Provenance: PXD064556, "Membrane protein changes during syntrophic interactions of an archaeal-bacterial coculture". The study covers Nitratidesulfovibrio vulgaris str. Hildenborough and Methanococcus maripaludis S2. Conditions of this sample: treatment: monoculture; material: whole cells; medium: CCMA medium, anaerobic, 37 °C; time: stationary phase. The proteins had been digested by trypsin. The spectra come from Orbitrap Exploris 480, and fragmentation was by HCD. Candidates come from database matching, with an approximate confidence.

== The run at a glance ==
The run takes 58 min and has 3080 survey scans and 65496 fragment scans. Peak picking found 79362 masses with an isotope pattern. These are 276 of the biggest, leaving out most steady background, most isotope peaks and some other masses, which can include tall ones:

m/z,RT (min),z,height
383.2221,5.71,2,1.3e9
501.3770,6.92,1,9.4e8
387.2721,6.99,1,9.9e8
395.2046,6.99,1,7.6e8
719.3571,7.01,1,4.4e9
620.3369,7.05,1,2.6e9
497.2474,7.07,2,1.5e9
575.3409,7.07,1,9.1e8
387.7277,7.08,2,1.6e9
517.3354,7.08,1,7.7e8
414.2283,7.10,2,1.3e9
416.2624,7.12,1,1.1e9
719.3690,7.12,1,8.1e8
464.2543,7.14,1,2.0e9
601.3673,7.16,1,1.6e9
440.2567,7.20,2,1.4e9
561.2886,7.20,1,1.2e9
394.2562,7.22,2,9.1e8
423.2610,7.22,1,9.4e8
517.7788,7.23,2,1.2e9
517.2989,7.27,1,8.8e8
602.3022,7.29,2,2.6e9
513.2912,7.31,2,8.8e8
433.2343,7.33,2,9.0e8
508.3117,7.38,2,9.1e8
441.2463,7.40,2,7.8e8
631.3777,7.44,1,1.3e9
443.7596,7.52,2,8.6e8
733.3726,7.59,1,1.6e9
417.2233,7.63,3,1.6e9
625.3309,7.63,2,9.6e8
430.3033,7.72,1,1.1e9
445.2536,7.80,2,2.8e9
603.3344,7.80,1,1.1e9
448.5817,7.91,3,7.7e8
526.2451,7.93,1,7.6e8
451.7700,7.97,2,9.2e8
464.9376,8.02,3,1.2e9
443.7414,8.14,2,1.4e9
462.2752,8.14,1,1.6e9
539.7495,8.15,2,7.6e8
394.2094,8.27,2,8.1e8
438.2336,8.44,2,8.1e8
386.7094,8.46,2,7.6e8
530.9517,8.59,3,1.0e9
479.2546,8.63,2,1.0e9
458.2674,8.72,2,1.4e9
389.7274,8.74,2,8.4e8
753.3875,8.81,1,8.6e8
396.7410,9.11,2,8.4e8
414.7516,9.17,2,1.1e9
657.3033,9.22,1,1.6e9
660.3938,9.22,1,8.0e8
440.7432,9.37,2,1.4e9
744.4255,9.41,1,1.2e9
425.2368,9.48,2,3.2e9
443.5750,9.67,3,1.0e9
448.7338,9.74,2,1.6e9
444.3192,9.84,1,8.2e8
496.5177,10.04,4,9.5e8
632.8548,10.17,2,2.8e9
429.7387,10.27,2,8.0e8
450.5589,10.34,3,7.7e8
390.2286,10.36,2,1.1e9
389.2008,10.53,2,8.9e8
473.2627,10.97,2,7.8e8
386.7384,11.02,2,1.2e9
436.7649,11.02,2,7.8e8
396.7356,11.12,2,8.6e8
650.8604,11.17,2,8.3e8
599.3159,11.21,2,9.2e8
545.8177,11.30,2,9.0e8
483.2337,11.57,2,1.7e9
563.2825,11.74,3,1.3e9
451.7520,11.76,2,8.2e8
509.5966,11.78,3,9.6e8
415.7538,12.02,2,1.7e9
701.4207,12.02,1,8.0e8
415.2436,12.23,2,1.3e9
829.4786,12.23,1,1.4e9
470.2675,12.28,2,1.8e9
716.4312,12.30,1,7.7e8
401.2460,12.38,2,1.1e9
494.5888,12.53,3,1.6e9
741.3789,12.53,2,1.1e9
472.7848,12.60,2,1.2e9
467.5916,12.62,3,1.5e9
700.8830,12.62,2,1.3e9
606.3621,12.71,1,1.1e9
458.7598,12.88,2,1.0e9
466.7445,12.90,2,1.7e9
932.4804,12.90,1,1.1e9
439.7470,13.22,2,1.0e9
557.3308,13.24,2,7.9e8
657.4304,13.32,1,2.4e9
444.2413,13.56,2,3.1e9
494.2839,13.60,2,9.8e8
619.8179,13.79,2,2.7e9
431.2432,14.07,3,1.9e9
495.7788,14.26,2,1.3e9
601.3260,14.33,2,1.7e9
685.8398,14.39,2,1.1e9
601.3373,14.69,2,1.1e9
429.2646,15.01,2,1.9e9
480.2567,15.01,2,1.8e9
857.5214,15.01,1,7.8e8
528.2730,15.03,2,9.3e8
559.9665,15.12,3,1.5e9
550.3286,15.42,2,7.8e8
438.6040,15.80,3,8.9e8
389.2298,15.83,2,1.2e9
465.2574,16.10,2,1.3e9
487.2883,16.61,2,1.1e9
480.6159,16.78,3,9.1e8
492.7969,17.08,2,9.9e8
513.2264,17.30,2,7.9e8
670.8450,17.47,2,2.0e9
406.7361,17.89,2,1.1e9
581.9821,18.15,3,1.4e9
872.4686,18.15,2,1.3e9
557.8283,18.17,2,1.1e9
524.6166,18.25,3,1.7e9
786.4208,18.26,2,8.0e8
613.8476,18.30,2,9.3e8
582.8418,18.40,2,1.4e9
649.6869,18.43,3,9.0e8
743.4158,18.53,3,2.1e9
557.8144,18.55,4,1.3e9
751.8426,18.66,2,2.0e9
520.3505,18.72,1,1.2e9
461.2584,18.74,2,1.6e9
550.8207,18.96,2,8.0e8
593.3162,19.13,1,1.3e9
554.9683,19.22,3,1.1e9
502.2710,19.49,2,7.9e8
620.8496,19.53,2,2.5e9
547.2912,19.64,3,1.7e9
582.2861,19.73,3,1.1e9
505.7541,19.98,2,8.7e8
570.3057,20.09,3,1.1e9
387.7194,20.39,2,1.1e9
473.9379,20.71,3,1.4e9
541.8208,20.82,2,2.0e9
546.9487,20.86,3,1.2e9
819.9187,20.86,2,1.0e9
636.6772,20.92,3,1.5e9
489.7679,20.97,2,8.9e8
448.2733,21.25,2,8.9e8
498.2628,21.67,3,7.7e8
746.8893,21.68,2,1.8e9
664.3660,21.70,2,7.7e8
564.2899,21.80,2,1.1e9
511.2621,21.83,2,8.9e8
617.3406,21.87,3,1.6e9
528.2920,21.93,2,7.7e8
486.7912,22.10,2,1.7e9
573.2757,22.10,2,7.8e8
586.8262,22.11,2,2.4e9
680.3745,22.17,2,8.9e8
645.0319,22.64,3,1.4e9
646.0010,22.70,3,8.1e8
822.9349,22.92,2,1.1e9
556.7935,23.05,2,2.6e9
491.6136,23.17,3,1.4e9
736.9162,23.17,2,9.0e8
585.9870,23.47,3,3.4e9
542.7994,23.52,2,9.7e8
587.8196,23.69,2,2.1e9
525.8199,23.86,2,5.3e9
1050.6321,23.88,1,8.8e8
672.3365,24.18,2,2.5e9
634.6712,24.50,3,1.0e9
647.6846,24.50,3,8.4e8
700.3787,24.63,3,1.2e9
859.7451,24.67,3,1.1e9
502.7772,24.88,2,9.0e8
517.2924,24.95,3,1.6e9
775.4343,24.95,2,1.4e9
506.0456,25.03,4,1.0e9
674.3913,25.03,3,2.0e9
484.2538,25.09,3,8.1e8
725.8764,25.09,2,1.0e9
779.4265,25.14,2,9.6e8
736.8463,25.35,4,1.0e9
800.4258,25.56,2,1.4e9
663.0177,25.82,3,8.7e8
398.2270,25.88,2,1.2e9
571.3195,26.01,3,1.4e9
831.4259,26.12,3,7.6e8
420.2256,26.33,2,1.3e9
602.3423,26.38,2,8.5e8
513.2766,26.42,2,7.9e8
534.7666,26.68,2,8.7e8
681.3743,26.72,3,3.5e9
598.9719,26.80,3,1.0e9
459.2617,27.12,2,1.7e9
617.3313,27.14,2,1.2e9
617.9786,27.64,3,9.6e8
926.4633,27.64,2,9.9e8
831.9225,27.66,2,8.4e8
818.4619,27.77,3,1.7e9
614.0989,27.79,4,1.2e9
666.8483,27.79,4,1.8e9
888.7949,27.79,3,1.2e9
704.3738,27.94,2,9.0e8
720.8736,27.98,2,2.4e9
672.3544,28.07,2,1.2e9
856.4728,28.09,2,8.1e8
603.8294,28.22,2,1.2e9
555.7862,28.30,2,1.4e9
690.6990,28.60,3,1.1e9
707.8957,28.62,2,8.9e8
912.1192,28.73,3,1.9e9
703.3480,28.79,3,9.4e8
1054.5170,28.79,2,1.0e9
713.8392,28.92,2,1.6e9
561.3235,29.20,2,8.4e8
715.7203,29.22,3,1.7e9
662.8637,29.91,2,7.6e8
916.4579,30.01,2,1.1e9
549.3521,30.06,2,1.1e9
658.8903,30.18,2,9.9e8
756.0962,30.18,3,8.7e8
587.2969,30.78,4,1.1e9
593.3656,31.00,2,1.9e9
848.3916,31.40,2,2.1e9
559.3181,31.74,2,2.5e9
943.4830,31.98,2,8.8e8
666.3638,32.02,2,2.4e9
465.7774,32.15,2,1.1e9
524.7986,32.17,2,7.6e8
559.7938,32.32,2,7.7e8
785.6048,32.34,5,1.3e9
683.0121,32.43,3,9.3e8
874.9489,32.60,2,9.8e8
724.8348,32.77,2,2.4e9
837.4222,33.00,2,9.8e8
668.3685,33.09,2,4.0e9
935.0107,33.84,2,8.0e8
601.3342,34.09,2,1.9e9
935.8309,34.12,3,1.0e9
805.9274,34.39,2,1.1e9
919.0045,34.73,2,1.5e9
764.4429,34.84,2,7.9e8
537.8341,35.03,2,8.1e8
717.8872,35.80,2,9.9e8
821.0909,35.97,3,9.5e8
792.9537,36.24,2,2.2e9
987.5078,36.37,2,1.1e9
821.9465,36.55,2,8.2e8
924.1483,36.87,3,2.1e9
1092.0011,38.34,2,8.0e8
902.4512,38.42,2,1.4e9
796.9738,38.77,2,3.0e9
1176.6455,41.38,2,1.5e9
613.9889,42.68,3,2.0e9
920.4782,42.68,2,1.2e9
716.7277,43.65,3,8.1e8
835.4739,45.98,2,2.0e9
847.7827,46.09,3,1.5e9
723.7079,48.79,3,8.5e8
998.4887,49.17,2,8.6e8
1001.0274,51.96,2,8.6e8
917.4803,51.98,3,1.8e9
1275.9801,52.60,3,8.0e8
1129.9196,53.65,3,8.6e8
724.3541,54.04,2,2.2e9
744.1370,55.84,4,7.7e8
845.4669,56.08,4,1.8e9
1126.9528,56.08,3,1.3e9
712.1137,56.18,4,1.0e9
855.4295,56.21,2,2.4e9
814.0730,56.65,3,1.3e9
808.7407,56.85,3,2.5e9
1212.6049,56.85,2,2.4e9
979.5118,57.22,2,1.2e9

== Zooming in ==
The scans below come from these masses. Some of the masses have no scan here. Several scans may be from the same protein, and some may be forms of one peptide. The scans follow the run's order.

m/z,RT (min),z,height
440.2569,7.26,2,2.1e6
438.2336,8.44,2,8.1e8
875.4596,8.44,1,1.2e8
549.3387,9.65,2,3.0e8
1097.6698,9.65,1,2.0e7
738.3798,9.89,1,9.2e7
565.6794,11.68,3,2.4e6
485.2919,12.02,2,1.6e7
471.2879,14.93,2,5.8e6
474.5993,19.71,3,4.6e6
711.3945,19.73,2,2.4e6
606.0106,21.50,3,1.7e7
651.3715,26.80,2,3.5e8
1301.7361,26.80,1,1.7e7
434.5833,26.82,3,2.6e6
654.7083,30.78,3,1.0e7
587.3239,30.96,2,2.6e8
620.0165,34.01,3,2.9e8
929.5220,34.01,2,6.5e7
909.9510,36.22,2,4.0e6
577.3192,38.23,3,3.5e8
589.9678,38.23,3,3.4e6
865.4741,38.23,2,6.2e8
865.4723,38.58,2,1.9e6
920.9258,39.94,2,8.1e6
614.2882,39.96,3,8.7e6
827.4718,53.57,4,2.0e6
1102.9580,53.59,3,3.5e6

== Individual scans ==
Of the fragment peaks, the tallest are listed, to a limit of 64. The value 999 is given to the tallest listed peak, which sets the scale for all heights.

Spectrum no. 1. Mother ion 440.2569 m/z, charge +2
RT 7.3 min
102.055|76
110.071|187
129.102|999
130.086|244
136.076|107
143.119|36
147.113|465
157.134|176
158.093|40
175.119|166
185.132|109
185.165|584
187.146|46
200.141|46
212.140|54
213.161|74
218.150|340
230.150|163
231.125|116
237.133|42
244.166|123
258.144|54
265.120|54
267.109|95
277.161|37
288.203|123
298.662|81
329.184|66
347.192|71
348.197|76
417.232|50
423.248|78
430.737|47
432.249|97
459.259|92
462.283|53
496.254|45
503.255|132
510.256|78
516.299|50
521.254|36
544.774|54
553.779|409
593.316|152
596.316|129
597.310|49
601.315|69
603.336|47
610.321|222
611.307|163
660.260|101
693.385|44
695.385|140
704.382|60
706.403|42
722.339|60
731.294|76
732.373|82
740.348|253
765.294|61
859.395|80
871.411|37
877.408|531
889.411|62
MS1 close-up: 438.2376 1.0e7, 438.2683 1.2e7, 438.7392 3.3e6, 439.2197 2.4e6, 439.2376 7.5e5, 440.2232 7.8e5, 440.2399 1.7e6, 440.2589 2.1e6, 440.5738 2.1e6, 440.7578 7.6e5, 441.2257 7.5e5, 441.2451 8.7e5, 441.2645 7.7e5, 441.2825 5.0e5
Peak identities:
  147.113 y1
  244.166 y2
  459.259 y4
  596.316 y5
  298.662 y5++
  695.385 y6
  348.197 y6++
  185.132 b2
  129.102 y1-H2O
  130.086 y1-NH3
  157.134 a2
  110.071 immonium H
Assignment: AIVHTNPK (98%)
From: Large ribosomal subunit protein uL3 (rpl3, Q6LX10)

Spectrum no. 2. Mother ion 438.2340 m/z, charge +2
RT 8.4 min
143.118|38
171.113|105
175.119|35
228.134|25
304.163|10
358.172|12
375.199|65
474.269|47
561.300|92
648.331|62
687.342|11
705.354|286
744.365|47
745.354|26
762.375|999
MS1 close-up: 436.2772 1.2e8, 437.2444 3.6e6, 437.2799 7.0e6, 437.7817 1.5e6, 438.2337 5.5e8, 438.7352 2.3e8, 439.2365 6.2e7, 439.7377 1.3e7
Peak identities:
  175.119 y1
  304.163 y2
  375.199 y3
  474.269 y4
  561.300 y5
  648.331 y6
  705.354 y7
  762.375 y8
  171.113 b2
  228.134 b3
  358.172 y3-NH3
  687.342 y7-H2O
  744.365 y8-H2O
  745.354 y8-NH3
  143.118 a2
Assignment: IGGSSVAER (99%)
From: Large ribosomal subunit protein uL3 (rpl3, Q6LX10)

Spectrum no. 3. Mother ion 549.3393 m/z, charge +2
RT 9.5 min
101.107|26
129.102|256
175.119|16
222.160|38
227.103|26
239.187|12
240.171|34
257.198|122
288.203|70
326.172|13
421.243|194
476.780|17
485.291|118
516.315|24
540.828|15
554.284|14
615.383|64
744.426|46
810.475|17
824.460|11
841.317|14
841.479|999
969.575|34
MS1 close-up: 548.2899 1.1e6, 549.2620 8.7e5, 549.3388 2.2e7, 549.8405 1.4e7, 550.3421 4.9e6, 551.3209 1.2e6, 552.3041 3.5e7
Peak identities:
  175.119 y1
  288.203 y2
  516.315 y4
  615.383 y5
  744.426 y6
  841.479 y7
  421.243 y7++
  969.575 y8
  485.291 y8++
  257.198 b2
  810.475 b7
  824.460 y7-NH3
  476.780 y8-NH3++
  239.187 b2-H2O
  240.171 b2-NH3
  101.107 a1
  540.828 p-NH3++
  227.103 int(PE)
  326.172 int(PEV)
  554.284 int(PEVVE)
Assignment: KKPEVVEIR (99%)
From: Large ribosomal subunit protein uL3 (rpl3, Q6LX10)

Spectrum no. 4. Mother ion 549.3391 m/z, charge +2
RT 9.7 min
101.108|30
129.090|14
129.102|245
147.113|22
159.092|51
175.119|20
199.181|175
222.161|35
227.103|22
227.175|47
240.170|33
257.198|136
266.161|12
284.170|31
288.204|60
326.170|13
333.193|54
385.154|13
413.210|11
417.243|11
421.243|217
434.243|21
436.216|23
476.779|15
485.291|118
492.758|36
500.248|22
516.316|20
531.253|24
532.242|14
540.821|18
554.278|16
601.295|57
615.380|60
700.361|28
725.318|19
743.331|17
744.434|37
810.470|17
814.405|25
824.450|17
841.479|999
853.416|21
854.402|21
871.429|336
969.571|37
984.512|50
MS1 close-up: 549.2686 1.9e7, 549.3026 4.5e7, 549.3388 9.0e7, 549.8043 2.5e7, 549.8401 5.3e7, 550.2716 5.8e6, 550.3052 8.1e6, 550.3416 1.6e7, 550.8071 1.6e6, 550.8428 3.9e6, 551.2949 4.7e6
Same precursor as scan 3 and at about the same time. The peaks in common include that scan's y2, y4, y5, y6, y7, y7++, y8 and y8++.
Peak identities:
  175.119 y1
  288.204 y2
  417.243 y3
  516.316 y4
  615.380 y5
  744.434 y6
  841.479 y7
  421.243 y7++
  969.571 y8
  485.291 y8++
  257.198 b2
  810.470 b7
  824.450 y7-NH3
  476.779 y8-NH3++
  240.170 b2-NH3
  101.108 a1
  540.821 p-NH3++
  227.103 int(PE)
  326.170 int(PEV)
Assignment: KKPEVVEIR (99%)
From: Large ribosomal subunit protein uL3 (rpl3, Q6LX10)
Probably mixed in: IIGNVTSEHK (2+, m/z 549.30): y1 147.113, b2 227.175, y2 284.170, y4 500.248, y5 601.295, y6 700.361, y7 814.405, y8 871.429, y9 984.512

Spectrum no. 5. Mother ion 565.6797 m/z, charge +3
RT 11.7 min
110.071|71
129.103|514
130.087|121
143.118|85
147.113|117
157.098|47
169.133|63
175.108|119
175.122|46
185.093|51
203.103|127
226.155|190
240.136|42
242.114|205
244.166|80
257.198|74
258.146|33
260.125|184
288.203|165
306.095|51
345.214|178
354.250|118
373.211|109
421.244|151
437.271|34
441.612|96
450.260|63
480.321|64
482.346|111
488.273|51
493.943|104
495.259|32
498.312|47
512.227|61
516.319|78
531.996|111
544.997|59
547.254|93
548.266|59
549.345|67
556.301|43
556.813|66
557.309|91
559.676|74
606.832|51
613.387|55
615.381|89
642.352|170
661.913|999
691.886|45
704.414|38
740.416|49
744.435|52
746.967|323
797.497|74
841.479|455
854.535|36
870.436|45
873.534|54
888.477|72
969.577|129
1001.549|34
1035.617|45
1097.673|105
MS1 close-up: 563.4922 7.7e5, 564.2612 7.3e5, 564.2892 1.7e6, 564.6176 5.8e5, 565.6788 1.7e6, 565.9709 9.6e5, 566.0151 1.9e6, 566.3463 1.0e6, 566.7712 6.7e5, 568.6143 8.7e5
Relative to scan 3, the neutral mass is about 597.35 Da heavier. The peaks in common include that scan's y1, y2, y4, y5, y6, y7, y7++ and y8. Moved by the same mass: scan 3's b2 to 854.535 (b8 here).
Peak identities:
  175.122 y1
  288.203 y2
  516.319 y4
  615.381 y5
  744.435 y6
  841.479 y7
  421.244 y7++
  969.577 y8
  1097.673 y9
  549.345 y9++
  613.387 y10++
  661.913 y11++
  746.967 y13++
  797.497 y14++
  531.996 y14+++
  203.103 b2
  260.125 b3
  373.211 b4
  854.535 b8
  704.414 b13++
  498.312 y4-H2O
  185.093 b2-H2O
  242.114 b3-H2O
  175.108 a2
  345.214 a4
  559.676 p-H2O+++
  226.155 int(PK)
  257.198 int(KK)
  354.250 int(PKK)
  482.346 int(PKKK)
Assignment: TTGIPKKKPEVVEIR (99%)
From: Large ribosomal subunit protein uL3 (rpl3, Q6LX10)

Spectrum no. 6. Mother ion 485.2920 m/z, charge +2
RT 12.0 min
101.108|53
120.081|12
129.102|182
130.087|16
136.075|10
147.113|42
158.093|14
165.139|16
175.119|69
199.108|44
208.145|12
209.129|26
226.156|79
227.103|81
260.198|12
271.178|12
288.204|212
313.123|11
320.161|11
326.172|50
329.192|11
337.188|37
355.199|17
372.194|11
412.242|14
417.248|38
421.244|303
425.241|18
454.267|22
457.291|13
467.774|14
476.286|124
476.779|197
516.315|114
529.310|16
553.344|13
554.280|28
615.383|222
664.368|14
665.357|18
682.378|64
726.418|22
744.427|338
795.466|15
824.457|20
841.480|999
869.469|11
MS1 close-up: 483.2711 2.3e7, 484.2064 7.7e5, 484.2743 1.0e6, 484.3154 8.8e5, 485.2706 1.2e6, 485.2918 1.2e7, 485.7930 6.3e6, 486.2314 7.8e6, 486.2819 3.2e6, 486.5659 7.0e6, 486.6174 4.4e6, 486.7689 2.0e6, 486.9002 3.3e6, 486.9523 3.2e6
Relative to scan 4, the neutral mass is about 128.09 Da lighter. Recurring here: that scan's y1, y2, y3, y4, y5, y6, y7 and y7++. Shifted by that mass: scan 4's b7 to 682.378 (b6 here).
Peak identities:
  175.119 y1
  288.204 y2
  417.248 y3
  516.315 y4
  615.383 y5
  744.427 y6
  841.480 y7
  421.244 y7++
  226.156 b2
  355.199 b3
  454.267 b4
  682.378 b6
  795.466 b7
  158.093 y1-NH3
  271.178 y2-NH3
  726.418 y6-H2O
  824.457 y7-NH3
  412.242 y7-H2O++
  208.145 b2-H2O
  209.129 b2-NH3
  337.188 b3-H2O
  664.368 b6-H2O
  665.357 b6-NH3
  101.108 a1
  476.286 p-H2O++
  476.779 p-NH3++
  199.108 int(PE-CO)
  227.103 int(PE)
  326.172 int(PEV)
  425.241 int(PEVV)
  554.280 int(PEVVE)
Assignment: KPEVVEIR (99%)
From: Large ribosomal subunit protein uL3 (rpl3, Q6LX10)

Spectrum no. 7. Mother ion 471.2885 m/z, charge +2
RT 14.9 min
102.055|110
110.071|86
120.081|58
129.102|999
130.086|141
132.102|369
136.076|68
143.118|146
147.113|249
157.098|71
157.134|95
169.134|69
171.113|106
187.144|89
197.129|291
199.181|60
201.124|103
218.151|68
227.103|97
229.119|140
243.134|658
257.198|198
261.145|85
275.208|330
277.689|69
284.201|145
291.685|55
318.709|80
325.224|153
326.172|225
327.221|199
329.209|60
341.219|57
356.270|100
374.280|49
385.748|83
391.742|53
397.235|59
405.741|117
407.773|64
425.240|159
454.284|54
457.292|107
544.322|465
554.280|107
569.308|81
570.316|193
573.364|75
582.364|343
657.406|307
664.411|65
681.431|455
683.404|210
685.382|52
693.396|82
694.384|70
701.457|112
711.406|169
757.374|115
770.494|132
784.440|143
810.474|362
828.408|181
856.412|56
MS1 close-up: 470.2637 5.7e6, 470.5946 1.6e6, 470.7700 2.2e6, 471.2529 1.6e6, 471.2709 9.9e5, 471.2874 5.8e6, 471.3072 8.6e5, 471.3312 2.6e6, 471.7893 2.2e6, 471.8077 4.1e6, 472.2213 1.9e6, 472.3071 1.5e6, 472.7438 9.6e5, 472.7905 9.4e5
Relative to scan 4, this peptide measures about 156.10 Da lighter. Shared peaks include that scan's b2 and b7. Shifted by that mass: scan 4's y2 to 132.102 (y1 here), y3 to 261.145 (y2 here), y7 to 685.382 (y6 here).
Peak identities:
  132.102 y1
  261.145 y2
  685.382 y6
  257.198 b2
  582.364 b5
  291.685 b5++
  681.431 b6
  341.219 b6++
  810.474 b7
  405.741 b7++
  243.134 y2-H2O
  570.316 y5-H2O
  664.411 b6-NH3
  326.172 int(PEV)
  425.240 int(PEVV)
  554.280 int(PEVVE)
  102.055 immonium E
Assignment: KKPEVVEI (85%)
From: Large ribosomal subunit protein uL3 (rpl3, Q6LX10)

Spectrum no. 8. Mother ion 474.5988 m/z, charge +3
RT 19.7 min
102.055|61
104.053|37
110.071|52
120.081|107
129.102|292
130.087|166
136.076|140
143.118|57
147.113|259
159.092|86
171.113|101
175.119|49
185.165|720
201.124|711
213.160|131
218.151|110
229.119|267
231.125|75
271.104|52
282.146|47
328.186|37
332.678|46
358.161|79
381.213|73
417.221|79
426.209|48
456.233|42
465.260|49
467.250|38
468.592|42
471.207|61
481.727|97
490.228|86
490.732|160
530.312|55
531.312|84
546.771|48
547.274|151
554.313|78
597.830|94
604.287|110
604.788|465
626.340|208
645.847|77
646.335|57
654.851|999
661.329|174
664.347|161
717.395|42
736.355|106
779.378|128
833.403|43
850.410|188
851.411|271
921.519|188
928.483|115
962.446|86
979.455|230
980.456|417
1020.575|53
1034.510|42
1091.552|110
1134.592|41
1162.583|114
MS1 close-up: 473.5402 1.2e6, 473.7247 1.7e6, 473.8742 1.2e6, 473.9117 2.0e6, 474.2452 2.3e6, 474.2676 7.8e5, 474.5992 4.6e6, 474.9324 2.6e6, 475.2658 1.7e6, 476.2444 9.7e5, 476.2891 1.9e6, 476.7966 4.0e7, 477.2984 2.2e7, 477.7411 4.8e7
Peak identities:
  147.113 y1
  218.151 y2
  381.213 y3
  921.519 y8
  554.313 y10++
  597.830 y11++
  626.340 y12++
  654.851 y13++
  171.113 b2
  129.102 y1-H2O
  130.087 y1-NH3
  201.124 y2-NH3
  645.847 y13-H2O++
  646.335 y13-NH3++
  143.118 a2
  468.592 p-H2O+++
  102.055 immonium E
  136.076 immonium Y
Assignment: IGGSSVAERLAYAK (99%)
From: Large ribosomal subunit protein uL3 (rpl3, Q6LX10)

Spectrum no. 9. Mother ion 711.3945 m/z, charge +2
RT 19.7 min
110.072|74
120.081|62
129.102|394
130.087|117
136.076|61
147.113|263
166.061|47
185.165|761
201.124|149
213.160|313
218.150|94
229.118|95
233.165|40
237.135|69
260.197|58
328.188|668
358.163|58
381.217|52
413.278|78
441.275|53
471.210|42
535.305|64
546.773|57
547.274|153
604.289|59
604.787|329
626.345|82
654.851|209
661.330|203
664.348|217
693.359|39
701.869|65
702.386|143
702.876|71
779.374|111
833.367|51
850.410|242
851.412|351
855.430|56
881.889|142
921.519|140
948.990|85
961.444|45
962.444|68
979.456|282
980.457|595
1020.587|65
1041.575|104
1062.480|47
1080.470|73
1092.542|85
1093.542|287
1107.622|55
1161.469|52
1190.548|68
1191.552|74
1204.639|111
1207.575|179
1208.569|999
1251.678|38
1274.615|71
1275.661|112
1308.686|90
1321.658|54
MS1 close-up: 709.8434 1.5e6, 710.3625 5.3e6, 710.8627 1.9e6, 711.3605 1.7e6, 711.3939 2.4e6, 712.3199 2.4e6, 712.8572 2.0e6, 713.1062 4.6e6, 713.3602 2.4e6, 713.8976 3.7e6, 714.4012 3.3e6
The same neutral mass as scan 8, at another charge and at about the same time. Recurring here: that scan's y1, y2, y3, y8, y12++ and y13++.
Peak identities:
  147.113 y1
  218.150 y2
  381.217 y3
  921.519 y8
  1020.587 y9
  1107.622 y10
  1251.678 y12
  626.345 y12++
  1308.686 y13
  654.851 y13++
  1041.575 b11
  1204.639 b12
  1275.661 b13
  129.102 y1-H2O
  130.087 y1-NH3
  201.124 y2-NH3
  702.386 p-H2O++
  702.876 p-NH3++
  136.076 immonium Y
Assignment: IGGSSVAERLAYAK (99%)
From: Large ribosomal subunit protein uL3 (rpl3, Q6LX10)

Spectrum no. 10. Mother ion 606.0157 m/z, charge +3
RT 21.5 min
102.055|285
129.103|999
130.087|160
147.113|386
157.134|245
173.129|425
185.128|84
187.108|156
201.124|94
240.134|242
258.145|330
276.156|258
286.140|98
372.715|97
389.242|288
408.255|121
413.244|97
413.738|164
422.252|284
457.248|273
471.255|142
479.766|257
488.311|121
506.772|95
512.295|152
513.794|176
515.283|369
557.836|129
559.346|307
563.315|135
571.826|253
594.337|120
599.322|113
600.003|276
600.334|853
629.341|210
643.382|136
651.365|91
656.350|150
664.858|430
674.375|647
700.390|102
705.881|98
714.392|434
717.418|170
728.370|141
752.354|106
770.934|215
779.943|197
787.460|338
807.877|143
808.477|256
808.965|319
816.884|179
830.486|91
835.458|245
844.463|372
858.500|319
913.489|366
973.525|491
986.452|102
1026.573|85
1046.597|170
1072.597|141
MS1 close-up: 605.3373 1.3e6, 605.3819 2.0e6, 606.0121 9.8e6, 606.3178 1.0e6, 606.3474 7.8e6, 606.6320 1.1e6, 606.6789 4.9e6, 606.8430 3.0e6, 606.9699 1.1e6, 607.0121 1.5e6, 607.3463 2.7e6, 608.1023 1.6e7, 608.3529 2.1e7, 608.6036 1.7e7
Peak identities:
  147.113 y1
  276.156 y2
  389.242 y3
  488.311 y4
  559.346 y5
  674.375 y6
  787.460 y7
  858.500 y8
  973.525 y9
  1072.597 y10
  651.365 y12++
  779.943 y14++
  844.463 y15++
  258.145 b2
  515.283 b4
  643.382 b5
  372.715 b6++
  422.252 b7++
  479.766 b8++
  571.826 b10++
  629.341 b11++
  664.858 b12++
  714.392 b13++
  770.934 b14++
  835.458 b15++
  129.103 y1-H2O
  130.087 y1-NH3
  240.134 b2-H2O
  413.244 b7-H2O++
  413.738 b7-NH3++
  471.255 b8-NH3++
  506.772 b9-NH3++
  563.315 b10-NH3++
  705.881 b13-NH3++
  600.003 p-H2O+++
  600.334 p-NH3+++
  157.134 int(AL-CO)
  173.129 int(TV-CO)
  185.128 int(AL)
  201.124 int(TV)
  286.140 int(VDA)
  102.055 immonium E
Assignment: KEEKKTVDALDAVLEK (90%)
From: Large ribosomal subunit protein uL3 (rpl3, Q6LX10)
Probably mixed in: RGVAQSEEEIEEIAKK (3+, m/z 605.99): b5 512.295, y6 717.418, b7 728.370, b9 986.452

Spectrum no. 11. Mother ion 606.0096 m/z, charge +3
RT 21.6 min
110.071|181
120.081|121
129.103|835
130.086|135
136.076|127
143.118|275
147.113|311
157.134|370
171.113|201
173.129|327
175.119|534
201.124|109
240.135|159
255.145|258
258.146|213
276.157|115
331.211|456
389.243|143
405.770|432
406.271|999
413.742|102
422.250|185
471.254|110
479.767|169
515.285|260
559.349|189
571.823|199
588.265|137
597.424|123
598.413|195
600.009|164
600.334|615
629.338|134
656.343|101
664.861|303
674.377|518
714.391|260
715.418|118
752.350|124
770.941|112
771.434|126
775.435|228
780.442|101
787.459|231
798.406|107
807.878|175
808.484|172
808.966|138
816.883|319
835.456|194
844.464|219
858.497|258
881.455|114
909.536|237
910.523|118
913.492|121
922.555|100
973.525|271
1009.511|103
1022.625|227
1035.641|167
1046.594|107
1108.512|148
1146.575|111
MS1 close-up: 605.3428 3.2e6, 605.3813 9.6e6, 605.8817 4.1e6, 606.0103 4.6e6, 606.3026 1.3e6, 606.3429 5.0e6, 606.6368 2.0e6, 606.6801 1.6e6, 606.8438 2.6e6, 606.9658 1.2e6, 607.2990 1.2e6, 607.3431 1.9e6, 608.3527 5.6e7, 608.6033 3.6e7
The same precursor as scan 10 and at about the same time. Shared peaks include scan 10's y2, y3, y5, y6, y7, y8, y9 and y15++.
Peak identities:
  147.113 y1
  276.157 y2
  389.243 y3
  559.349 y5
  674.377 y6
  787.459 y7
  858.497 y8
  973.525 y9
  715.418 y13++
  844.464 y15++
  258.146 b2
  515.285 b4
  422.250 b7++
  479.767 b8++
  571.823 b10++
  629.338 b11++
  664.861 b12++
  714.391 b13++
  770.941 b14++
  835.456 b15++
  129.103 y1-H2O
  130.086 y1-NH3
  771.434 y14-NH3++
  240.135 b2-H2O
  413.742 b7-NH3++
  471.254 b8-NH3++
  656.343 b12-NH3++
  600.009 p-H2O+++
  600.334 p-NH3+++
  143.118 int(AV-CO)
  171.113 int(AV)
  173.129 int(TV-CO)
  201.124 int(TV)
Assignment: KEEKKTVDALDAVLEK (99%)
From: Large ribosomal subunit protein uL3 (rpl3, Q6LX10)

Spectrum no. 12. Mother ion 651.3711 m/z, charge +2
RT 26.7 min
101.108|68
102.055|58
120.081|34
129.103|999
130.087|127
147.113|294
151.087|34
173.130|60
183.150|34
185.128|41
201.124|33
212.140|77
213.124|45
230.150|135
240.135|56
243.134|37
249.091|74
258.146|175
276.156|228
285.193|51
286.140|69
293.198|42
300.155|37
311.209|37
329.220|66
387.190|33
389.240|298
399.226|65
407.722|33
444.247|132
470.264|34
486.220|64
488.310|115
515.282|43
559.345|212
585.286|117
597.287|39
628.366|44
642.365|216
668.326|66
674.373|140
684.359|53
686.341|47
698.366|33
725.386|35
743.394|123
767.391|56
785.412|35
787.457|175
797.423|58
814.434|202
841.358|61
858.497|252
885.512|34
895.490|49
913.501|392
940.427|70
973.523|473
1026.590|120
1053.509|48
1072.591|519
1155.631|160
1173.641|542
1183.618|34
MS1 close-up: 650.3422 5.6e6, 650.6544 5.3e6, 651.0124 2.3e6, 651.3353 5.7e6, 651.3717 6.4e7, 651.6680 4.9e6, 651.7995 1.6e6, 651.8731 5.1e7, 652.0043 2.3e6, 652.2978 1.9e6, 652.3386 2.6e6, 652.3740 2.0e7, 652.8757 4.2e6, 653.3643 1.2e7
Against scan 11, the neutral mass is about 514.28 Da lighter. The peaks in common include scan 11's y1, y2, y3, y5, y6, y7, y8 and y9. Moved by the same mass, divided by the ion's charge: scan 11's b12++ to 407.722 (b8++ here).
Peak identities:
  147.113 y1
  276.156 y2
  389.240 y3
  488.310 y4
  559.345 y5
  674.373 y6
  787.457 y7
  858.497 y8
  973.523 y9
  1072.591 y10
  1173.641 y11
  230.150 b2
  329.220 b3
  444.247 b4
  515.282 b5
  628.366 b6
  743.394 b7
  814.434 b8
  407.722 b8++
  913.501 b9
  1026.590 b10
  1155.631 b11
  129.103 y1-H2O
  130.087 y1-NH3
  258.146 y2-H2O
  212.140 b2-H2O
  213.124 b2-NH3
  311.209 b3-H2O
  725.386 b7-H2O
  895.490 b9-H2O
  101.108 a1
  885.512 a9
  642.365 p-H2O++
  173.130 int(TV-CO)
  185.128 int(AL)
  201.124 int(TV)
  243.134 int(LE)
  286.140 int(VDA)
  300.155 int(DAL)
  387.190 int(TVDA)
  399.226 int(VDAL)
  102.055 immonium E
Assignment: KTVDALDAVLEK (99%)
From: Large ribosomal subunit protein uL3 (rpl3, Q6LX10)

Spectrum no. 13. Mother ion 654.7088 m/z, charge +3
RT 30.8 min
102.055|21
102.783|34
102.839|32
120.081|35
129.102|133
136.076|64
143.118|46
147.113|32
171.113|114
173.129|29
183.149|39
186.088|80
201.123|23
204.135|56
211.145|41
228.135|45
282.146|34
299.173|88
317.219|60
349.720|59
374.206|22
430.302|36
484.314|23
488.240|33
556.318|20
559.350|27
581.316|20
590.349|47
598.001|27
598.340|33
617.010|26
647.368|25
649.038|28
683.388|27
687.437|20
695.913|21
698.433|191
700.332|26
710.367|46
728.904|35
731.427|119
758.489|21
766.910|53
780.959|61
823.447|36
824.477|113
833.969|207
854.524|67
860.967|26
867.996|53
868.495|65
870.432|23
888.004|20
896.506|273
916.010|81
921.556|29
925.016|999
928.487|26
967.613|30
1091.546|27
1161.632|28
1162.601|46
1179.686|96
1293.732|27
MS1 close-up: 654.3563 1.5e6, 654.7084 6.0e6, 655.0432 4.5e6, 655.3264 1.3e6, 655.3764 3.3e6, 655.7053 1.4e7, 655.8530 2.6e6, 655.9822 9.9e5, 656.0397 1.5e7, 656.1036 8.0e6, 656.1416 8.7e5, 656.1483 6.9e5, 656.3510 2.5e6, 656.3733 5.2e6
Against scan 8, this peptide measures about 540.33 Da heavier. Shared peaks include that scan's b2 and y1. Moved by the same mass, divided by the ion's charge: that scan's y2 to 758.489 (y7 here), y3 to 921.556 (y8 here), y10++ to 824.477 (y15++ here), y11++ to 867.996 (y16++ here), y12++ to 896.506 (y17++ here).
Peak identities:
  147.113 y1
  204.135 y2
  317.219 y3
  430.302 y4
  559.350 y5
  687.437 y6
  758.489 y7
  921.556 y8
  695.913 y12++
  731.427 y13++
  780.959 y14++
  824.477 y15++
  867.996 y16++
  896.506 y17++
  598.001 y17+++
  925.016 y18++
  617.010 y18+++
  171.113 b2
  228.135 b3
  766.910 b15++
  823.447 b16++
  129.102 y1-H2O
  916.010 y18-H2O++
  143.118 a2
  649.038 p-NH3+++
  484.314 int(KEIL)
  102.055 immonium E
  136.076 immonium Y
  598.340 y17+++ M+1
  868.495 y16++ M+1
Assignment: IGGSSVAERLAYAKEILGK (99%)
From: Large ribosomal subunit protein uL3 (rpl3, Q6LX10)
Probably mixed in: QGIPLYNPDIGVPLGQRK (3+, m/z 655.70): b2 186.088, b3 299.173, y6 698.433, y8 854.524, y9 967.613, y11 1179.686, y12 1293.732

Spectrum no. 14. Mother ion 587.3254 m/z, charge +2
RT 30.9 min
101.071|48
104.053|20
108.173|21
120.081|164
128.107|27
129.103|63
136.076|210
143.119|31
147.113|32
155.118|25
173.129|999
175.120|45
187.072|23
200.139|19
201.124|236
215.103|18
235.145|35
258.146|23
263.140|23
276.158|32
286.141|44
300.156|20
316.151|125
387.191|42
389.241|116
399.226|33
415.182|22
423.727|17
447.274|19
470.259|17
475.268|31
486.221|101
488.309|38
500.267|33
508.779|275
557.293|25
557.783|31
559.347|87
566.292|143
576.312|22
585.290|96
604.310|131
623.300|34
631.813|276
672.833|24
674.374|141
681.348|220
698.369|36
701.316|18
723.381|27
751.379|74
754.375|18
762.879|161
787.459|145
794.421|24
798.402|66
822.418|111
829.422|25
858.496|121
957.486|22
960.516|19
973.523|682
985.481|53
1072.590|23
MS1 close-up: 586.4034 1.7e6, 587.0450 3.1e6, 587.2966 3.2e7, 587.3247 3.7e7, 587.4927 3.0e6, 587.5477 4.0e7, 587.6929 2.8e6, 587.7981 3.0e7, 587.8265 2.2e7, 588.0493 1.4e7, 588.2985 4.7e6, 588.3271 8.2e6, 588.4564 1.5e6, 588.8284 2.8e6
Against scan 12, the neutral mass is about 128.09 Da lighter. Shared peaks include that scan's y3, y4, y5, y6, y7, y8, y9 and y10. Shifted by that mass: that scan's b3 to 201.124 (b2 here), b4 to 316.151 (b3 here), b5 to 387.191 (b4 here).
Peak identities:
  147.113 y1
  276.158 y2
  389.241 y3
  488.309 y4
  559.347 y5
  674.374 y6
  787.459 y7
  858.496 y8
  973.523 y9
  1072.590 y10
  201.124 b2
  316.151 b3
  387.191 b4
  129.103 y1-H2O
  258.146 y2-H2O
  173.129 a2
  187.072 int(DA)
  215.103 int(VD)
  286.141 int(VDA)
  300.156 int(DAL)
  399.226 int(VDAL)
  415.182 int(DALD)
Assignment: TVDALDAVLEK (99%)
From: Large ribosomal subunit protein uL3 (rpl3, Q6LX10)

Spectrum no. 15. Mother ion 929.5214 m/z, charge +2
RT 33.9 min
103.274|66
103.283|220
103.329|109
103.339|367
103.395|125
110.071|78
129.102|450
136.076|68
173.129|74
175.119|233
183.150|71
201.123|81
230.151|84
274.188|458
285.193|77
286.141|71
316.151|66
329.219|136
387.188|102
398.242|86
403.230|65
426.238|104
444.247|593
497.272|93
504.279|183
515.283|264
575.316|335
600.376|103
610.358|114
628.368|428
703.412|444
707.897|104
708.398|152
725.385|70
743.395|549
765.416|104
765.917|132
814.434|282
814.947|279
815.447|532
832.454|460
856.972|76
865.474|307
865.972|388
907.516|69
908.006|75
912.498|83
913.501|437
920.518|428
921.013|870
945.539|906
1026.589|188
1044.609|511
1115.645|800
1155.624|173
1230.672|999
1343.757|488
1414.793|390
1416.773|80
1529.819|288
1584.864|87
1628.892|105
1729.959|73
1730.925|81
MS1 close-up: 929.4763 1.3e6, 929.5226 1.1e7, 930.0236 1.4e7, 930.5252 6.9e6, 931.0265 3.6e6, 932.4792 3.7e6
Compared with scan 12, the neutral mass is about 556.30 Da heavier. Recurring here: scan 12's b4, b5, b6, b7, b8, b9, b10 and b11. Shifted by that mass: that scan's y1 to 703.412 (y6 here), y2 to 832.454 (y7 here), y3 to 945.539 (y8 here), y4 to 1044.609 (y9 here), y5 to 1115.645 (y10 here).
Peak identities:
  175.119 y1
  274.188 y2
  403.230 y3
  504.279 y4
  575.316 y5
  703.412 y6
  832.454 y7
  945.539 y8
  1044.609 y9
  1115.645 y10
  1230.672 y11
  1343.757 y12
  1414.793 y13
  707.897 y13++
  1529.819 y14
  765.416 y14++
  1628.892 y15
  814.947 y15++
  865.474 y16++
  230.151 b2
  329.219 b3
  444.247 b4
  515.283 b5
  628.368 b6
  743.395 b7
  814.434 b8
  913.501 b9
  1026.589 b10
  1155.624 b11
  1584.864 b15
  426.238 b4-H2O
  497.272 b5-H2O
  610.358 b6-H2O
  725.385 b7-H2O
  600.376 a6
  920.518 p-H2O++
  921.013 p-NH3++
  173.129 int(TV-CO)
  201.123 int(TV)
  286.141 int(VDA)
  316.151 int(TVD)
  387.188 int(TVDA)
  708.398 y13++ M+1
  765.917 y14++ M+1
  815.447 y15++ M+1
  865.972 y16++ M+1
Assignment: KTVDALDAVLEKATEVR (99%)
From: Large ribosomal subunit protein uL3 (rpl3, Q6LX10)

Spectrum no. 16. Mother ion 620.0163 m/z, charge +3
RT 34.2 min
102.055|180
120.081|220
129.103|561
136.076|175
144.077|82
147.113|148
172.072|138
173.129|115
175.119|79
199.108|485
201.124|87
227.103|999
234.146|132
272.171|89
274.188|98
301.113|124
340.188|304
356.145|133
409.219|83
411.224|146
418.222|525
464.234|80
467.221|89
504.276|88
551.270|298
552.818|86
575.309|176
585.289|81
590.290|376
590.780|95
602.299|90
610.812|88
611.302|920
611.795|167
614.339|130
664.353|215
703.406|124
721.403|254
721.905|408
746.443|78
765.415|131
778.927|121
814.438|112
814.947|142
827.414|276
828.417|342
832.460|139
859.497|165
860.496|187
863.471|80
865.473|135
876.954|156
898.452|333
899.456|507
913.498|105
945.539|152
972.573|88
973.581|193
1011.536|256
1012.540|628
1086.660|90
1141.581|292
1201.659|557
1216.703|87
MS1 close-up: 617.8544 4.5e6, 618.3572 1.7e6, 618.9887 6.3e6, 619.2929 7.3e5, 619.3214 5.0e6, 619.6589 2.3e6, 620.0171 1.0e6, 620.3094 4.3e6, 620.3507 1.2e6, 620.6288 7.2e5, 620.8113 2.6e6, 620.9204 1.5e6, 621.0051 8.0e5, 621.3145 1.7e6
The same neutral mass as scan 15, in a different charge state and at about the same time. The peaks in common include that scan's y4, y5, y6, y7, y8, y14++, y15++ and y16++.
Peak identities:
  175.119 y1
  274.188 y2
  504.276 y4
  575.309 y5
  703.406 y6
  832.460 y7
  945.539 y8
  765.415 y14++
  814.947 y15++
  865.473 y16++
  814.438 b8
  913.498 b9
  614.339 p-NH3+++
  102.055 immonium E
Assignment: KTVDALDAVLEKATEVR (90%)
From: Large ribosomal subunit protein uL3 (rpl3, Q6LX10)

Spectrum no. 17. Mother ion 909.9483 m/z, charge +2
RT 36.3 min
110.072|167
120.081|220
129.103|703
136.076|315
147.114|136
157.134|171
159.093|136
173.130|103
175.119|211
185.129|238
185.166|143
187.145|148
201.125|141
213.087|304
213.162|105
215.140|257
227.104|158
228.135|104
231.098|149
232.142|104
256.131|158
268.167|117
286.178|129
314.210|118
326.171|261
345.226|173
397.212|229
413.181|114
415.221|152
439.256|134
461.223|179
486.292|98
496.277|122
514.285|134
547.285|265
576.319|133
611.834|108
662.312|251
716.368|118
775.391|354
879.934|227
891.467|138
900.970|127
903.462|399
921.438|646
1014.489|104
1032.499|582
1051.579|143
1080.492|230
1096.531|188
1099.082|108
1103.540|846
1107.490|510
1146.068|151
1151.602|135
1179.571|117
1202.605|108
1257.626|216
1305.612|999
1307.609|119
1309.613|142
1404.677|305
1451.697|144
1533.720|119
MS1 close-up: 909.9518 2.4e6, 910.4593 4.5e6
Peak identities:
  175.119 y1
  232.142 y2
  345.226 y3
  547.285 y5
  662.312 y6
  775.391 y7
  903.462 y8
  1032.499 y9
  1103.540 y10
  1305.612 y11
  1404.677 y12
  1533.720 y13
  185.129 b2
  286.178 b3
  415.221 b4
  514.285 b5
  716.368 b6
  1014.489 y9-H2O
  268.167 b3-H2O
  397.212 b4-H2O
  496.277 b5-H2O
  157.134 a2
  486.292 a5
  187.145 int(LT-CO)
  213.087 int(TE-H2O)
  215.140 int(LT)
  231.098 int(TE)
  159.093 immonium W
Assignment: ALTEVW[Oxidation]AEQLDSDLGR (90%)
From: Large ribosomal subunit protein uL3 (rpl3, Q6LX10)

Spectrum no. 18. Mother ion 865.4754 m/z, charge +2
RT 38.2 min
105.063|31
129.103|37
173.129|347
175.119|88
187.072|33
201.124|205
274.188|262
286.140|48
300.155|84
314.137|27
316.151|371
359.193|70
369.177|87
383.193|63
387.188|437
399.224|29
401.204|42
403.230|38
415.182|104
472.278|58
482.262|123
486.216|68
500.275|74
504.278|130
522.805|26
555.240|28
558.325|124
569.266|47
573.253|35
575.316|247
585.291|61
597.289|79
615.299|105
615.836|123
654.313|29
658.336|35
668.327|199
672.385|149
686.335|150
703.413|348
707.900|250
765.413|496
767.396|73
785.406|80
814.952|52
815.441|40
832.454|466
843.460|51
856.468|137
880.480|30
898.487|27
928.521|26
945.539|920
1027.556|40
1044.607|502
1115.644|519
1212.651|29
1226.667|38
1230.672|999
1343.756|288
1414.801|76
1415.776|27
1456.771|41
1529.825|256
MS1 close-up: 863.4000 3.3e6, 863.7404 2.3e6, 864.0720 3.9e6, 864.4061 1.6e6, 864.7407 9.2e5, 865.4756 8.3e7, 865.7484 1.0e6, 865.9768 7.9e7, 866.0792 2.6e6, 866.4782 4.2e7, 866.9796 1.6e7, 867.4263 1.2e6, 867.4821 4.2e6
Compared with scan 16, the neutral mass is about 128.09 Da lighter. Shared peaks include scan 16's y2, y4, y5, y6, y7, y8, y14++ and y15++. Shifted by that mass: scan 16's b8 to 686.335 (b7 here), b9 to 785.406 (b8 here).
Peak identities:
  175.119 y1
  274.188 y2
  403.230 y3
  504.278 y4
  575.316 y5
  703.413 y6
  832.454 y7
  945.539 y8
  1044.607 y9
  522.805 y9++
  1115.644 y10
  558.325 y10++
  1230.672 y11
  615.836 y11++
  1343.756 y12
  672.385 y12++
  1414.801 y13
  707.900 y13++
  1529.825 y14
  765.413 y14++
  814.952 y15++
  201.124 b2
  316.151 b3
  387.188 b4
  500.275 b5
  615.299 b6
  686.335 b7
  785.406 b8
  898.487 b9
  1226.667 b12
  928.521 y8-NH3
  1212.651 y11-H2O
  369.177 b4-H2O
  482.262 b5-H2O
  597.289 b6-H2O
  668.327 b7-H2O
  767.396 b8-H2O
  880.480 b9-H2O
  173.129 a2
  359.193 a4
  472.278 a5
  856.468 p-H2O++
  187.072 int(DA)
  286.140 int(VDA)
  300.155 int(DAL)
  399.224 int(VDAL)
  401.204 int(ATEV)
  415.182 int(DALD)
Assignment: TVDALDAVLEKATEVR (99%)
From: Large ribosomal subunit protein uL3 (rpl3, Q6LX10)

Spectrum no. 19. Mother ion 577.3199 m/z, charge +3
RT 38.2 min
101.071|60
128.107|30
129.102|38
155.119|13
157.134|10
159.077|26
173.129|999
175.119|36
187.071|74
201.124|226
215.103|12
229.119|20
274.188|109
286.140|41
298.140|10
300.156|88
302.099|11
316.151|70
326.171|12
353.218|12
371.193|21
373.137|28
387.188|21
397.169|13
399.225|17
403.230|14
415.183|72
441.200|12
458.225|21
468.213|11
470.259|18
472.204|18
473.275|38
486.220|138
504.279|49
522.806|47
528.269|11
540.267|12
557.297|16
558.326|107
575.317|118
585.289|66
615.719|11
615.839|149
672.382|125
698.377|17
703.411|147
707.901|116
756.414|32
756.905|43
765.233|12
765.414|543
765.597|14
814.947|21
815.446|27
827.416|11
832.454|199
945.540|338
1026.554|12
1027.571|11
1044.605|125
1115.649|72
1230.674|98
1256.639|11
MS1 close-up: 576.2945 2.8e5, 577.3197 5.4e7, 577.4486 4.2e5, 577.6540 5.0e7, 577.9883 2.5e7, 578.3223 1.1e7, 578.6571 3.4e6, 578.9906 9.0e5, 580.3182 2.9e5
Same neutral mass as scan 18, in a different charge state and at about the same time. Recurring here: that scan's y10, y10++, y11, y11++, y12++, y13++, y14++ and y15++.
Peak identities:
  175.119 y1
  274.188 y2
  403.230 y3
  504.279 y4
  575.317 y5
  703.411 y6
  832.454 y7
  945.540 y8
  473.275 y8++
  1044.605 y9
  522.806 y9++
  1115.649 y10
  558.326 y10++
  1230.674 y11
  615.839 y11++
  672.382 y12++
  707.901 y13++
  765.414 y14++
  814.947 y15++
  201.124 b2
  316.151 b3
  387.188 b4
  1027.571 y9-NH3
  756.414 y14-H2O++
  756.905 y14-NH3++
  298.140 b3-H2O
  173.129 a2
  159.077 int(DA-CO)
  187.071 int(DA)
  215.103 int(VD)
  229.119 int(LD)
  286.140 int(VDA)
  300.156 int(DAL)
  371.193 int(ALDA)
  399.225 int(VDAL)
  415.183 int(DALD)
  815.446 y15++ M+1
Assignment: TVDALDAVLEKATEVR (99%)
From: Large ribosomal subunit protein uL3 (rpl3, Q6LX10)

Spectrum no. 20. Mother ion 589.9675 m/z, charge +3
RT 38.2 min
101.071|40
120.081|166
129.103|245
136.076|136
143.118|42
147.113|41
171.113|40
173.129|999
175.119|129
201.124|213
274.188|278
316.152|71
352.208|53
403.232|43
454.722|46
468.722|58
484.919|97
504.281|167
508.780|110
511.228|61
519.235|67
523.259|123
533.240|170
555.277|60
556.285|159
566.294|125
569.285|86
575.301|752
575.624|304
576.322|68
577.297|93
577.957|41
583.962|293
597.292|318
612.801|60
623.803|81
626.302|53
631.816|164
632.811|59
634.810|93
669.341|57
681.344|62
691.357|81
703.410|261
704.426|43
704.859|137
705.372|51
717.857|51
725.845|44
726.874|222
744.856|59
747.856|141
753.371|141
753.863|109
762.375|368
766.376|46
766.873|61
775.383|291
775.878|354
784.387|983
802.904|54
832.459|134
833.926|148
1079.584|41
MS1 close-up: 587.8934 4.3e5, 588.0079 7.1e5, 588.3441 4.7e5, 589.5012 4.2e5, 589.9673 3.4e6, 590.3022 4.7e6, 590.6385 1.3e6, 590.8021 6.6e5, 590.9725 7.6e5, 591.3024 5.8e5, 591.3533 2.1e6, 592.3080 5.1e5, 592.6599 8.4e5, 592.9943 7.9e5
Relative to scan 19, the neutral mass is about 37.94 Da heavier. The peaks in common include that scan's b2, b3, y1, y2, y3, y4, y6 and y7. Shifted by that mass, divided by the ion's charge: scan 19's y11++ to 634.810, y12++ to 691.357, y13++ to 726.874, y14++ to 784.387, y15++ to 833.926.
Peak identities:
  175.119 y1
  274.188 y2
  403.232 y3
  504.281 y4
  703.410 y6
  352.208 y6++
  832.459 y7
  634.810 y11++
  691.357 y12++
  726.874 y13++
  484.919 y13+++
  784.387 y14++
  523.259 y14+++
  833.926 y15++
  556.285 y15+++
  201.124 b2
  316.152 b3
  597.292 b11++
  632.811 b12++
  747.856 b14++
  626.302 y11-NH3++
  775.383 y14-H2O++
  775.878 y14-NH3++
  623.803 b12-H2O++
  173.129 a2
  583.962 p-H2O+++
  143.118 int(AV-CO)
  171.113 int(AV)
Assignment: TVDALDAVLEKATEVR with a calcium ion in place of two protons (+37.947 Da) (unlocalised) (90%)
From: Large ribosomal subunit protein uL3 (rpl3, Q6LX10)

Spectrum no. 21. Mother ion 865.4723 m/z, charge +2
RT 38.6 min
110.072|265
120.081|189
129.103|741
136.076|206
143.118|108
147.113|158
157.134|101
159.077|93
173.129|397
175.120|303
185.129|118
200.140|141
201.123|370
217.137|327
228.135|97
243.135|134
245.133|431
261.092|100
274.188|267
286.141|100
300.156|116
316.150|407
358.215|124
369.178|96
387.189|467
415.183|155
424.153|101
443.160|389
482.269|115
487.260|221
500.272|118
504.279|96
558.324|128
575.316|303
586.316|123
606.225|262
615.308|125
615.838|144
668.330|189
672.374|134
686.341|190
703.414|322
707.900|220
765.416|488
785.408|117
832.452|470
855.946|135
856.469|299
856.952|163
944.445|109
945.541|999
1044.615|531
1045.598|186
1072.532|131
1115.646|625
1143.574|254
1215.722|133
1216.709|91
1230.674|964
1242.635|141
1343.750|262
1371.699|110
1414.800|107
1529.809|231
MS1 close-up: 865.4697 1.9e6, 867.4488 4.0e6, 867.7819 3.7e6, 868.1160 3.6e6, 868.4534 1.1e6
Same precursor as scan 18 and at about the same time. Shared peaks include scan 18's y11, y11++, y12, y12++, y13, y13++, y14 and y14++.
Peak identities:
  175.120 y1
  274.188 y2
  504.279 y4
  575.316 y5
  703.414 y6
  832.452 y7
  945.541 y8
  1044.615 y9
  1115.646 y10
  558.324 y10++
  1230.674 y11
  615.838 y11++
  1343.750 y12
  672.374 y12++
  1414.800 y13
  707.900 y13++
  1529.809 y14
  765.416 y14++
  201.123 b2
  316.150 b3
  387.189 b4
  500.272 b5
  615.308 b6
  686.341 b7
  785.408 b8
  487.260 y4-NH3
  369.178 b4-H2O
  482.269 b5-H2O
  668.330 b7-H2O
  173.129 a2
  856.469 p-H2O++
  856.952 p-NH3++
  157.134 int(AL-CO)
  185.129 int(AL)
  200.140 int(KA)
  243.135 int(LE)
  286.141 int(VDA)
  300.156 int(DAL)
  415.183 int(DALD)
Assignment: TVDALDAVLEKATEVR (99%)
From: Large ribosomal subunit protein uL3 (rpl3, Q6LX10)

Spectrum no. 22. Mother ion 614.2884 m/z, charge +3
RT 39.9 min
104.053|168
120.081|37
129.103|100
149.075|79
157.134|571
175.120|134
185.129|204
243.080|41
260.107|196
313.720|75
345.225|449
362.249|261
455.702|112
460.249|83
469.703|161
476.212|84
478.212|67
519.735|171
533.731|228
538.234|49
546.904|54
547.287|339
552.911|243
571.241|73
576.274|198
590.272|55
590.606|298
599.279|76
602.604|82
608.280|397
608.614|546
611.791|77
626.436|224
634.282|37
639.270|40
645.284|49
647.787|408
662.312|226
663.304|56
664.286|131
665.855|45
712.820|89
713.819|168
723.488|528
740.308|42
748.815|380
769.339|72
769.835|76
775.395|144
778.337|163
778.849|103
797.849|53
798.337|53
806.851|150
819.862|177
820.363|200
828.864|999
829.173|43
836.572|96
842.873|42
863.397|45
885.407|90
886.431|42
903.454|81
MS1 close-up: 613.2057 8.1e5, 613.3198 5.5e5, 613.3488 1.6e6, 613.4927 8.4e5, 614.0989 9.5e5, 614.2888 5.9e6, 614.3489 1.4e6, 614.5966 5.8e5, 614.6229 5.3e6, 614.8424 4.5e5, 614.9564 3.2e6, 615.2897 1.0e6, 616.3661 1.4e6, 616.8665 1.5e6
Relative to scan 17, the neutral mass is about 21.96 Da heavier. The peaks in common include scan 17's b2, y1, y3, y5, y6, y7 and y8.
Peak identities:
  175.120 y1
  345.225 y3
  460.249 y4
  547.287 y5
  662.312 y6
  775.395 y7
  903.454 y8
  571.241 y10++
  664.286 y11++
  713.819 y12++
  778.337 y13++
  828.864 y14++
  552.911 y14+++
  885.407 y15++
  590.606 y15+++
  185.129 b2
  645.284 y6-NH3
  886.431 y8-NH3
  769.339 y13-H2O++
  819.862 y14-H2O++
  157.134 a2
  608.280 p-H2O+++
  608.614 p-NH3+++
  769.835 y13-H2O++ M+1
  820.363 y14-H2O++ M+1
Assignment: ALTEVWAEQLDSDLGR and a calcium ion in place of two protons (+37.947 Da), position not fixed by the fragments (90%)
From: Large ribosomal subunit protein uL3 (rpl3, Q6LX10)

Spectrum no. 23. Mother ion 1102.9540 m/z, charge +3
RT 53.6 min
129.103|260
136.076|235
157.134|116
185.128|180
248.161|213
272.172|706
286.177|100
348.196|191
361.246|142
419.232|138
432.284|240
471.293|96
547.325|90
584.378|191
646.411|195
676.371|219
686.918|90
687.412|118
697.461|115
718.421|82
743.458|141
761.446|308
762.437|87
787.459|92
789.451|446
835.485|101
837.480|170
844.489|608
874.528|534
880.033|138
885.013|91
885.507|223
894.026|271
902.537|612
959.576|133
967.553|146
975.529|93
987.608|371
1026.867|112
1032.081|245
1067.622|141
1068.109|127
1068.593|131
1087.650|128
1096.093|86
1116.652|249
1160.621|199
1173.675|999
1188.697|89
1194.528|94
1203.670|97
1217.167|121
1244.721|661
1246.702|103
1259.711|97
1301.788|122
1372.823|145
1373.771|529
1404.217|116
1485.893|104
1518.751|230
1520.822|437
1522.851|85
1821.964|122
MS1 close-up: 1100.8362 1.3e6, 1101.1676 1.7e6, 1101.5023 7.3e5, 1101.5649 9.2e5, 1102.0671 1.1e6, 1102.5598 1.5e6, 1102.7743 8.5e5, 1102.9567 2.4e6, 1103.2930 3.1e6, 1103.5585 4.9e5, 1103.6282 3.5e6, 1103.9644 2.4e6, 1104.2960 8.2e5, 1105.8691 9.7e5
Peak identities:
  248.161 y2
  361.246 y3
  432.284 y4
  646.411 y6
  761.446 y7
  874.528 y8
  987.608 y9
  1116.652 y10
  1173.675 y11
  1244.721 y12
  1373.771 y13
  1520.822 y14
  1821.964 y17
  1259.711 y24++
  185.128 b2
  348.196 b3
  419.232 b4
  547.325 b5
  676.371 b6
  789.451 b7
  902.537 b8
  1087.650 b10
  1188.697 b11
  1301.788 b12
  1372.823 b13
  686.918 b13++
  1485.893 b14
  743.458 b14++
  844.489 b16++
  894.026 b17++
  967.553 b18++
  1032.081 b19++
  1096.093 b21++
  1160.621 b22++
  1217.167 b23++
  129.103 y1-H2O
  885.507 b8-NH3
  835.485 b16-H2O++
  885.013 b17-H2O++
  157.134 a2
  286.177 int(TLA)
  136.076 immonium Y
Assignment: LAYAKEILGKTLAISDVFEAGEIIDTLAITK (99%)
From: Large ribosomal subunit protein uL3 (rpl3, Q6LX10)

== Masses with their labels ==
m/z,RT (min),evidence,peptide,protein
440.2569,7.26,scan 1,AIVHTNPK,rpl3
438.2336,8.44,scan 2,IGGSSVAER,rpl3
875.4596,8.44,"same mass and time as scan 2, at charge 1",IGGSSVAER,rpl3
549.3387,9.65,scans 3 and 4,KKPEVVEIR,rpl3
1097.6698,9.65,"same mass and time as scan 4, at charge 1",KKPEVVEIR,rpl3
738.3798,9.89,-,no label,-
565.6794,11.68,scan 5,TTGIPKKKPEVVEIR,rpl3
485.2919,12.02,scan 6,KPEVVEIR,rpl3
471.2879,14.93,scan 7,KKPEVVEI,rpl3
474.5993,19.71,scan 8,IGGSSVAERLAYAK,rpl3
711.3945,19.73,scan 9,IGGSSVAERLAYAK,rpl3
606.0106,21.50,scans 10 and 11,KEEKKTVDALDAVLEK,rpl3
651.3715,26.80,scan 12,KTVDALDAVLEK,rpl3
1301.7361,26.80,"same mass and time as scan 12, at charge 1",KTVDALDAVLEK,rpl3
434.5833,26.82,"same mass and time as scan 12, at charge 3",KTVDALDAVLEK,rpl3
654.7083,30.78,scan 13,IGGSSVAERLAYAKEILGK,rpl3
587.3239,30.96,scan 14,TVDALDAVLEK,rpl3
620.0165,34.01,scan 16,KTVDALDAVLEKATEVR,rpl3
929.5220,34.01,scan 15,KTVDALDAVLEKATEVR,rpl3
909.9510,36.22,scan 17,ALTEVW[Oxidation]AEQLDSDLGR,rpl3
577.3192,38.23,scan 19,TVDALDAVLEKATEVR,rpl3
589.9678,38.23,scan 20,"TVDALDAVLEKATEVR and a calcium ion in place of two protons (+37.947 Da), position not fixed by the fragments",rpl3
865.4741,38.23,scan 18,TVDALDAVLEKATEVR,rpl3
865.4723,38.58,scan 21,TVDALDAVLEKATEVR,rpl3
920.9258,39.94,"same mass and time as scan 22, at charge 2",ALTEVWAEQLDSDLGR with a calcium ion in place of two protons (+37.947 Da); the site is not settled,rpl3
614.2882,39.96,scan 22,ALTEVWAEQLDSDLGR with a calcium ion in place of two protons (+37.947 Da); the site is not settled,rpl3
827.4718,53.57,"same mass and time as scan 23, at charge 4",LAYAKEILGKTLAISDVFEAGEIIDTLAITK,rpl3
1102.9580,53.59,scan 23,LAYAKEILGKTLAISDVFEAGEIIDTLAITK,rpl3

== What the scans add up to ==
- Scans 1, 2, 3, 4, 5, 6, 7, 8, 9, 10, 11, 12, 13, 14, 15, 16, 17, 18, 19, 20, 21, 22 and 23: 15 peptides of Large ribosomal subunit protein uL3 (rpl3, Q6LX10). These scans cover residues 97-112 and 119-202 of its 334 residues.